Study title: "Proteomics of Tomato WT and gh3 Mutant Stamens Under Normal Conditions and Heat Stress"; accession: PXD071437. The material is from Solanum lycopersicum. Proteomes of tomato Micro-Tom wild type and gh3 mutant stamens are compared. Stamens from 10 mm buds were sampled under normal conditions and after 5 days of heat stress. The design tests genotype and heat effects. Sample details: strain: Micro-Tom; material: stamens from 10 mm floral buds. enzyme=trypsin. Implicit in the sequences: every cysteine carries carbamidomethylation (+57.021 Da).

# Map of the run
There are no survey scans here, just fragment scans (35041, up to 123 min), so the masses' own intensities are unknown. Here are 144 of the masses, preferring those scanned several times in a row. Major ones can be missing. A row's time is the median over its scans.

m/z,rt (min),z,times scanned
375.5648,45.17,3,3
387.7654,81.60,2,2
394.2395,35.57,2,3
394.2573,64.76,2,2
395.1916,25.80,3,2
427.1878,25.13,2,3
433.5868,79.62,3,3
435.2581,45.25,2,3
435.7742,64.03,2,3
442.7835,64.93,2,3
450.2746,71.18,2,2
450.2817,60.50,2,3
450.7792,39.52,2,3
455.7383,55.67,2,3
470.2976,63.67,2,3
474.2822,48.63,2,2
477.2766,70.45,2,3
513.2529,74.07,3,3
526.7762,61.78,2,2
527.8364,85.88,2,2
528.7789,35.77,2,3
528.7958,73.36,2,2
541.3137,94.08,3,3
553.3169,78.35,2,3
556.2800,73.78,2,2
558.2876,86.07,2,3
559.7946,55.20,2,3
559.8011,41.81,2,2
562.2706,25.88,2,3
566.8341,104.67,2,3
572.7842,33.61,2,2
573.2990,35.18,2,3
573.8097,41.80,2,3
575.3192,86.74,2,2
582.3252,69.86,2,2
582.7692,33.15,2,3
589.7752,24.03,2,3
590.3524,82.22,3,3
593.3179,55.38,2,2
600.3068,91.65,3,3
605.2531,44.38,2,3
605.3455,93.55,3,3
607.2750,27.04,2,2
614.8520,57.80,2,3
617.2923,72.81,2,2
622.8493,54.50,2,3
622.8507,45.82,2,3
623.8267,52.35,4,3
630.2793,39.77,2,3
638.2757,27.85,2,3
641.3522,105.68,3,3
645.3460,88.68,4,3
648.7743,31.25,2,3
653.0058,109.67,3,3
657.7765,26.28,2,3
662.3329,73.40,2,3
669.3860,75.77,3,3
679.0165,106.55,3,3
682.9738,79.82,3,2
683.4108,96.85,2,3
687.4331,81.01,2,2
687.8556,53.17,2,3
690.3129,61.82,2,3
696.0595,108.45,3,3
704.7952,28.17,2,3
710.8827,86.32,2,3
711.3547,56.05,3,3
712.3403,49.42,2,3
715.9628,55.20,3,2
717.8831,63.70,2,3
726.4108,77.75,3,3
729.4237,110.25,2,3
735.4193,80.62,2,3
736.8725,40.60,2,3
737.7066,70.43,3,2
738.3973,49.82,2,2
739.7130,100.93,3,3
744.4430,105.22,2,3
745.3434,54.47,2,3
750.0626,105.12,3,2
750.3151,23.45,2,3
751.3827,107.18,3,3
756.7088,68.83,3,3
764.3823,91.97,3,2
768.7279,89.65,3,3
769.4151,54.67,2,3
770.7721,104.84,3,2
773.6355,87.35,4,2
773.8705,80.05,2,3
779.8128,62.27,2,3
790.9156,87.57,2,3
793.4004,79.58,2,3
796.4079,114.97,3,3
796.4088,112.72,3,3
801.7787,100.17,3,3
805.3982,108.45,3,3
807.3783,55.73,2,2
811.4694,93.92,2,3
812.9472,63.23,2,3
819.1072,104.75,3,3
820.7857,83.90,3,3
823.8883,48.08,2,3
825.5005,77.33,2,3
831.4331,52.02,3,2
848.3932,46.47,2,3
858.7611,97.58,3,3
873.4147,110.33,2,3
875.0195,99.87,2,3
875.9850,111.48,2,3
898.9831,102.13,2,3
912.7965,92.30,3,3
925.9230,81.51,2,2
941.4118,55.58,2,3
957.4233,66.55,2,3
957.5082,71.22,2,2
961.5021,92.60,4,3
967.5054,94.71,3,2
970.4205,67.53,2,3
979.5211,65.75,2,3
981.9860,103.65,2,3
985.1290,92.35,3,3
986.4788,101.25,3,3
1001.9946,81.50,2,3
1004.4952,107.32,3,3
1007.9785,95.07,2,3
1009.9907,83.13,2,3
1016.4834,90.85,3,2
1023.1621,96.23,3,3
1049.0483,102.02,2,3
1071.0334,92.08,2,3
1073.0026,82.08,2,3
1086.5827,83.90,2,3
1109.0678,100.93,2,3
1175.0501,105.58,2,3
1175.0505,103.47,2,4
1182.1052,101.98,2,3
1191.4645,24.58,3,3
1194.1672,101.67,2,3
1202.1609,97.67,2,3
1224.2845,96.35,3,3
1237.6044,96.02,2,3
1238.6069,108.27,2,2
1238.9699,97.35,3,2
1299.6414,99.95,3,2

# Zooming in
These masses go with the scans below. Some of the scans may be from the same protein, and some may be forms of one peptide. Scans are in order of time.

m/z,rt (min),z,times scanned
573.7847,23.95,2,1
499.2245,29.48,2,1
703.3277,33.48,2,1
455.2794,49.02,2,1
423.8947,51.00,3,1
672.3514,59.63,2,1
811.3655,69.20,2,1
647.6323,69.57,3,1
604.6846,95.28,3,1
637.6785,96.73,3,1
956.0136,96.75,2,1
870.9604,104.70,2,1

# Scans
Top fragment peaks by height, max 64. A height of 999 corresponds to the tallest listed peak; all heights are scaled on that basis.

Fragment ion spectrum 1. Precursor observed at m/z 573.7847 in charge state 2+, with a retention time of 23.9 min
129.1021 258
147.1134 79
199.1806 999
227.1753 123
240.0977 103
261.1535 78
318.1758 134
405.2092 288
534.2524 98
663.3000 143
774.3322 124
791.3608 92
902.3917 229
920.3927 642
Peaks accounted for:
| m/z | ion |
|---|---|
| 147.11 | y1 |
| 261.15 | y3 |
| 318.18 | y4 |
| 405.21 | y5 |
| 534.25 | y6 |
| 663.30 | y7 |
| 791.36 | y8 |
| 920.39 | y9 |
| 227.18 | b2 |
| 129.10 | y1-H2O |
| 774.33 | y8-NH3 |
| 902.39 | y9-H2O |
| 199.18 | a2 |
Rank 1: LIEQEESGGGK
How sure: confident
Protein: Cytochrome P450 97B2, chloroplastic (LOC101257962, A0A3Q7GHS2)

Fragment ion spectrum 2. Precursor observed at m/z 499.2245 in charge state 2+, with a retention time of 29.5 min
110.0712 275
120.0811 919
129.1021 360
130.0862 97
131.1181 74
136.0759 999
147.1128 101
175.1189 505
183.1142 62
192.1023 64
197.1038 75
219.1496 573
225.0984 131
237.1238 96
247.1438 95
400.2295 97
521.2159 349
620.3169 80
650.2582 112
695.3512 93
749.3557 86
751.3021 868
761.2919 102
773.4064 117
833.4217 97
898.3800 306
Peaks accounted for:
| m/z | ion |
|---|---|
| 175.12 | y1 |
| 521.22 | y4 |
| 650.26 | y5 |
| 751.30 | y6 |
| 898.38 | y7 |
| 247.14 | b2 |
| 219.15 | a2 |
| 120.08 | imm(F) |
Rank 1: VFTECADR
How sure: confident
Protein: Cytochrome P450 97B2, chloroplastic (LOC101257962, A0A3Q7GHS2)

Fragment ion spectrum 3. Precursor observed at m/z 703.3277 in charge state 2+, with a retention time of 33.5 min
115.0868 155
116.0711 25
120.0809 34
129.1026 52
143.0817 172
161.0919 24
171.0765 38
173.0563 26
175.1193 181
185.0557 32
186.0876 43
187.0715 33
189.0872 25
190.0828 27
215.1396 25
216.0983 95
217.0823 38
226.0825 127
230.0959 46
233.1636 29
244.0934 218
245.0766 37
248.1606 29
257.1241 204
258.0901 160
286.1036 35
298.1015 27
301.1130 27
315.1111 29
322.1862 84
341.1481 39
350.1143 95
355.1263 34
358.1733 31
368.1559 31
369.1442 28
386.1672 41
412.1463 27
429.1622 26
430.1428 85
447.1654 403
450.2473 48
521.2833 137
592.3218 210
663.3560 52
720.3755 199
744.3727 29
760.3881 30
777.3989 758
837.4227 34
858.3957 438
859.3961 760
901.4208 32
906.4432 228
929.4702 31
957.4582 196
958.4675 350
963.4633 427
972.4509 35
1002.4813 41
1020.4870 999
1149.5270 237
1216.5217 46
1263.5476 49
Peaks accounted for:
| m/z | ion |
|---|---|
| 175.12 | y1 |
| 322.19 | y2 |
| 450.25 | y3 |
| 521.28 | y4 |
| 592.32 | y5 |
| 663.36 | y6 |
| 720.38 | y7 |
| 777.40 | y8 |
| 906.44 | y9 |
| 963.46 | y10 |
| 1020.49 | y11 |
| 1149.53 | y12 |
| 143.08 | b2 |
| 257.12 | b3 |
| 386.17 | b4 |
| 1002.48 | y11-H2O |
| 368.16 | b4-H2O |
| 369.14 | b4-NH3 |
| 115.09 | a2 |
| 358.17 | a4 |
| 186.09 | internal-AN |
| 187.07 | internal-EG |
| 216.10 | internal-NE-CO |
| 226.08 | internal-NE-H2O |
| 244.09 | internal-NE |
| 301.11 | internal-NEG |
| 120.08 | imm(F) |
Rank 1: AANEGGEGGAAAQFR
How sure: confident
Protein: AGO5 (AGO5, K4C9J1)

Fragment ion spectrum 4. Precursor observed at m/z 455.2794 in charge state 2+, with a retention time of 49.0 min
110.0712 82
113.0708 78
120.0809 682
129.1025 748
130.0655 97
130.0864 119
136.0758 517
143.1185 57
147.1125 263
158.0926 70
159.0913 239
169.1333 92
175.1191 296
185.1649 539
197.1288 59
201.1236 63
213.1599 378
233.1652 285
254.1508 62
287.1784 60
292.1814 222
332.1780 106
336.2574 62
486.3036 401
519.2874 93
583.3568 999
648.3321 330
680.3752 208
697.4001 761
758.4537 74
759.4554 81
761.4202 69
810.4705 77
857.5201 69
Peaks accounted for:
| m/z | ion |
|---|---|
| 175.12 | y1 |
| 486.30 | y4 |
| 583.36 | y5 |
| 292.18 | y5^2 |
| 697.40 | y6 |
| 213.16 | b2 |
| 158.09 | y1-NH3 |
| 680.38 | y6-NH3 |
| 185.16 | a2 |
Rank 1: VLNPPTLR
How sure: confident
Protein: AGO5 (AGO5, K4C9J1)

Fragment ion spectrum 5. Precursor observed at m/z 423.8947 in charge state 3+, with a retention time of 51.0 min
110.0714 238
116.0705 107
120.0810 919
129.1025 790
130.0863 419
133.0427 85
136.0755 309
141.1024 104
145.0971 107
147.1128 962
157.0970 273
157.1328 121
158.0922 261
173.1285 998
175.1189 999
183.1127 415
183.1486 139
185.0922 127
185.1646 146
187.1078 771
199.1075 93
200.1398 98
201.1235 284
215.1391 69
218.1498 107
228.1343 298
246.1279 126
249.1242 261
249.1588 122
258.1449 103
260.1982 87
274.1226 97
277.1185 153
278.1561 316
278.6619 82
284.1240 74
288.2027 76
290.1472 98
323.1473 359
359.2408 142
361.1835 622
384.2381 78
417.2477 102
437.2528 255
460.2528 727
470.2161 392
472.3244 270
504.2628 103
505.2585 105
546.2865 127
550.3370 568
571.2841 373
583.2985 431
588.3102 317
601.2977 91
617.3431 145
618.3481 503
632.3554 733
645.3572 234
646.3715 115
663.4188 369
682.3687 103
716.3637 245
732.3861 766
Peaks accounted for:
| m/z | ion |
|---|---|
| 175.12 | y1 |
| 290.15 | y2 |
| 361.18 | y3 |
| 460.25 | y4 |
| 588.31 | y5 |
| 323.15 | b3 |
| 470.22 | b4 |
| 583.30 | b5 |
| 682.37 | b6 |
| 571.28 | y5-NH3 |
| 158.09 | a2 |
| 110.07 | imm(H) |
| 120.08 | imm(F) |
Rank 1: ANHFLVQVADR
How sure: confident
Protein: AGO5 (AGO5, K4C9J1)

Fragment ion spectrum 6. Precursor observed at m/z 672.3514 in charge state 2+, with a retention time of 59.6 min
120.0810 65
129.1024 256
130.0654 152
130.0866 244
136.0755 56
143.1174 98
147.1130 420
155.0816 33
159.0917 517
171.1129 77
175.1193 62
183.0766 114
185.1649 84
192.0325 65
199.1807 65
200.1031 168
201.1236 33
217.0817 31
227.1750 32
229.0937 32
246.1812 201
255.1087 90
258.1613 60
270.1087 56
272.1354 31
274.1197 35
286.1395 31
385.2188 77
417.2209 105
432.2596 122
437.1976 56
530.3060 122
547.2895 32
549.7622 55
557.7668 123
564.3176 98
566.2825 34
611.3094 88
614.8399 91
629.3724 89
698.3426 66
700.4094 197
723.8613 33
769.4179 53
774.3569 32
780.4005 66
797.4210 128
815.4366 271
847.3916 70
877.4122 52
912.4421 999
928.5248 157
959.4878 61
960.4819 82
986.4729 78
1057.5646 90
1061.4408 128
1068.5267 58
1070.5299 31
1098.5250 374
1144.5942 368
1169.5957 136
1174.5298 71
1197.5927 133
Peaks accounted for:
| m/z | ion |
|---|---|
| 175.12 | y1 |
| 417.22 | y4 |
| 530.31 | y5 |
| 629.37 | y6 |
| 700.41 | y7 |
| 815.44 | y8 |
| 928.52 | y9 |
| 1057.56 | y10 |
| 1144.59 | y11 |
| 200.10 | b2 |
| 797.42 | y8-H2O |
| 183.08 | b2-NH3 |
| 270.11 | b3-NH3 |
| 286.14 | internal-DAV |
Rank 1: AQSEIDAVLGQGR
How sure: confident
Protein: Cytochrome P450 97B2, chloroplastic (LOC101257962, A0A3Q7GHS2)

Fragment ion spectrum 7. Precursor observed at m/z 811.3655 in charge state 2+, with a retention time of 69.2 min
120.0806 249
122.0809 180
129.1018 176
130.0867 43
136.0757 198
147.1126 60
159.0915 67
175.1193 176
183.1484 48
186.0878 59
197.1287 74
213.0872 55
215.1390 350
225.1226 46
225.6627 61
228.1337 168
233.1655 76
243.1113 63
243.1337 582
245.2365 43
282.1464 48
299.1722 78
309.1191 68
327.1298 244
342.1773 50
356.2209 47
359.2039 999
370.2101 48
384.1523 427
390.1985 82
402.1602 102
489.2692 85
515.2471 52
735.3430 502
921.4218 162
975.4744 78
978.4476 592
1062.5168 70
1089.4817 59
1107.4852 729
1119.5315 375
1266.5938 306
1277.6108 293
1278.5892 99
Peaks accounted for:
| m/z | ion |
|---|---|
| 175.12 | y1 |
| 359.20 | y3 |
| 735.34 | y7 |
| 921.42 | y8 |
| 978.45 | y9 |
| 1107.49 | y10 |
| 402.16 | b4 |
| 515.25 | b5 |
| 342.18 | y3-NH3 |
| 1089.48 | y10-H2O |
| 327.13 | b3-H2O |
| 384.15 | b4-H2O |
| 186.09 | internal-QG |
| 213.09 | internal-DP |
| 299.17 | internal-QGI |
| 120.08 | imm(F) |
| 159.09 | imm(W) |
Rank 1: ESQGIEGWGGFDPSR
How sure: confident
Protein: Cytochrome P450 97B2, chloroplastic (LOC101257962, A0A3Q7GHS2)
Probable co-eluting peptide: ELIFGSGNDSLVENK, charge 2, m/z 811.41; its peaks: y1 147.11, b2 243.13, b3 356.22, y3 390.20, y4 489.27, y9 975.47, y11 1119.53, y12 1266.59

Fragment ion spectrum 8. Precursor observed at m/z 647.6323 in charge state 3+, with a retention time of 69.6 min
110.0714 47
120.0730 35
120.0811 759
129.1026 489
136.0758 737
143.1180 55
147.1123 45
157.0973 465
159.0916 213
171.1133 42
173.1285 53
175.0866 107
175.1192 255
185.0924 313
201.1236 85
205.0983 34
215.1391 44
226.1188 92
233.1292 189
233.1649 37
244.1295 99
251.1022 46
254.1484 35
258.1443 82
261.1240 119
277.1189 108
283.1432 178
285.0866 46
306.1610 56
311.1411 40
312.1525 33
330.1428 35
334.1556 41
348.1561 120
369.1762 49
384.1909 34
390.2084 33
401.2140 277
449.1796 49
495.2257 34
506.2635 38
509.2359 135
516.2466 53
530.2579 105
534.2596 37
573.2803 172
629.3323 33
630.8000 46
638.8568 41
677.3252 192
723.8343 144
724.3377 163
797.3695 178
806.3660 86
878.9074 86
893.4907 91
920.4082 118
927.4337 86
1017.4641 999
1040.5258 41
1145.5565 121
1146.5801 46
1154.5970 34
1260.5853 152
Peaks accounted for:
| m/z | ion |
|---|---|
| 175.12 | y1 |
| 401.21 | y3 |
| 530.26 | y4 |
| 677.33 | y5 |
| 806.37 | y6 |
| 920.41 | y7 |
| 1017.46 | y8 |
| 509.24 | y8^2 |
| 1145.56 | y9 |
| 573.28 | y9^2 |
| 1260.59 | y10 |
| 630.80 | y10^2 |
| 723.83 | y11^2 |
| 797.37 | y12^2 |
| 878.91 | y13^2 |
| 927.43 | y14^2 |
| 185.09 | b2 |
| 348.16 | b3 |
| 495.23 | b4 |
| 384.19 | y3-NH3 |
| 330.14 | b3-H2O |
| 157.10 | a2 |
| 233.13 | internal-PY-CO |
| 244.13 | internal-DK |
| 261.12 | internal-PY |
| 277.12 | internal-EF |
| 283.14 | internal-YF-CO |
| 306.16 | internal-FW-CO |
| 311.14 | internal-YF |
| 334.16 | internal-FW |
| 449.18 | internal-FWD |
| 120.08 | imm(F) |
| 136.08 | imm(Y) |
| 159.09 | imm(W) |
| 724.34 | y11^2 M+1 |
Rank 1: SPYFWDKPNEFEPER
How sure: confident
Protein: Cytochrome P450 97B2, chloroplastic (LOC101257962, A0A3Q7GHS2)

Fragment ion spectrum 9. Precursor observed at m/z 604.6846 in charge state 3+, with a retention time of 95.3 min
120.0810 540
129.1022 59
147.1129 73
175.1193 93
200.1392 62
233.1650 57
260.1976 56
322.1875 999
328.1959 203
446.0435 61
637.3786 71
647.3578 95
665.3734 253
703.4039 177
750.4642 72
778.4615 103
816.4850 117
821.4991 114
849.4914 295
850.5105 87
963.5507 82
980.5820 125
Peaks accounted for:
| m/z | ion |
|---|---|
| 147.11 | y1 |
| 260.20 | y2 |
| 703.40 | y6 |
| 816.49 | y7 |
| 963.55 | y8 |
| 665.37 | b6 |
| 778.46 | b7 |
| 849.49 | b8 |
| 129.10 | y1-H2O |
| 647.36 | b6-H2O |
| 200.14 | a2 |
| 637.38 | a6 |
| 750.46 | a7 |
| 821.50 | a8 |
| 120.08 | imm(F) |
Rank 1: NLRPPSIAFLENLSLK
How sure: fairly confident
Protein: AGO5 (AGO5, K4C9J1)

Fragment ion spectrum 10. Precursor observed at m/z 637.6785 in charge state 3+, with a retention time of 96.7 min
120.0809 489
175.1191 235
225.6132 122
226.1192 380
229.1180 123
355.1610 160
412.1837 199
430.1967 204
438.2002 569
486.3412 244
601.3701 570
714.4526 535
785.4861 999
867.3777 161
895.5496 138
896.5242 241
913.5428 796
Peaks accounted for:
| m/z | ion |
|---|---|
| 175.12 | y1 |
| 486.34 | y4 |
| 601.37 | y5 |
| 714.45 | y6 |
| 785.49 | y7 |
| 913.54 | y8 |
| 430.20 | b4 |
| 895.55 | y8-H2O |
| 896.52 | y8-NH3 |
| 412.18 | b4-H2O |
| 867.38 | b8-H2O |
| 226.12 | internal-PQ |
| 229.12 | internal-LD |
| 355.16 | internal-PQE |
Rank 1: QSDVPQETIQALDVVLR
How sure: fairly confident
Protein: AGO5 (AGO5, K4C9J1)

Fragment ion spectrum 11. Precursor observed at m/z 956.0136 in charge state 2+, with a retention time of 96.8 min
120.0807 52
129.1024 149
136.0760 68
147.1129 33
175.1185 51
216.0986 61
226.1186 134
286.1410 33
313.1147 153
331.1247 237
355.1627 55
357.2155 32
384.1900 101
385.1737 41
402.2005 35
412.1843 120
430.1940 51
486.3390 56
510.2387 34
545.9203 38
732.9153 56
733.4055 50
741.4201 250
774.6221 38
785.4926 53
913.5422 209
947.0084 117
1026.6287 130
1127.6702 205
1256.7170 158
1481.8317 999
The same neutral mass as scan 10, in a different charge state and at about the same time. The peaks in common include that scan's b4, y1, y4, y7 and y8.
Peaks accounted for:
| m/z | ion |
|---|---|
| 175.12 | y1 |
| 486.34 | y4 |
| 785.49 | y7 |
| 913.54 | y8 |
| 1026.63 | y9 |
| 1127.67 | y10 |
| 1256.72 | y11 |
| 1481.83 | y13 |
| 741.42 | y13^2 |
| 216.10 | b2 |
| 331.12 | b3 |
| 430.19 | b4 |
| 313.11 | b3-H2O |
| 412.18 | b4-H2O |
| 402.20 | a4 |
| 947.01 | parent-H2O^2 |
| 226.12 | internal-PQ |
| 355.16 | internal-PQE |
Rank 1: QSDVPQETIQALDVVLR
How sure: confident
Protein: AGO5 (AGO5, K4C9J1)

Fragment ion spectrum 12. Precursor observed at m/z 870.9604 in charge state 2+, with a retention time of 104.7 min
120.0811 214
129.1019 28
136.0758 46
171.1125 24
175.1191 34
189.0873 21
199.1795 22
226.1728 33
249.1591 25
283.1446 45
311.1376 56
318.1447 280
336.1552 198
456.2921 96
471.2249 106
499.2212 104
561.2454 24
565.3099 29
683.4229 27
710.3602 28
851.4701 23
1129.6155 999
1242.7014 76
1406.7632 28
Peaks accounted for:
| m/z | ion |
|---|---|
| 175.12 | y1 |
| 456.29 | y4 |
| 683.42 | y6 |
| 1129.62 | y9 |
| 565.31 | y9^2 |
| 1242.70 | y10 |
| 189.09 | b2 |
| 336.16 | b3 |
| 499.22 | b4 |
| 318.14 | b3-H2O |
| 471.22 | a4 |
| 283.14 | internal-FY-CO |
| 311.14 | internal-FY |
| 561.25 | internal-PYWN |
| 120.08 | imm(F) |
| 136.08 | imm(Y) |
Rank 1: STFYIPYWNIPLAR
How sure: confident
Protein: Cytochrome P450 97B2, chloroplastic (LOC101257962, A0A3Q7GHS2)

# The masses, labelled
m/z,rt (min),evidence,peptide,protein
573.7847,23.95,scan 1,LIEQEESGGGK,"Cytochrome P450 97B2, chloroplastic (A0A3Q7GHS2)"
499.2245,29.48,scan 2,VFTECADR,"Cytochrome P450 97B2, chloroplastic (A0A3Q7GHS2)"
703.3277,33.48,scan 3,AANEGGEGGAAAQFR,AGO5
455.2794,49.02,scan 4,VLNPPTLR,AGO5
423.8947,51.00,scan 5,ANHFLVQVADR,AGO5
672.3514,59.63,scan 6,AQSEIDAVLGQGR,"Cytochrome P450 97B2, chloroplastic (A0A3Q7GHS2)"
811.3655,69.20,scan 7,ESQGIEGWGGFDPSR,"Cytochrome P450 97B2, chloroplastic (A0A3Q7GHS2)"
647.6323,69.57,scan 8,SPYFWDKPNEFEPER,"Cytochrome P450 97B2, chloroplastic (A0A3Q7GHS2)"
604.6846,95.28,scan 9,NLRPPSIAFLENLSLK,AGO5
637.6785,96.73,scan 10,QSDVPQETIQALDVVLR,AGO5
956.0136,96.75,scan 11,QSDVPQETIQALDVVLR,AGO5
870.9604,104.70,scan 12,STFYIPYWNIPLAR,"Cytochrome P450 97B2, chloroplastic (A0A3Q7GHS2)"

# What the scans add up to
- Scans 1, 2, 6, 7, 8 and 12: 6 peptides of Cytochrome P450 97B2, chloroplastic (LOC101257962, A0A3Q7GHS2). These scans cover residues 188-195, 203-213, 264-277, 382-394, 462-476 and 482-496 of its 578 residues.
- Scans 3, 4, 5, 9, 10 and 11: 5 peptides of AGO5 (AGO5, K4C9J1). These scans cover residues 176-186, 287-303, 541-548, 688-703 and 981-995 of its 1011 residues.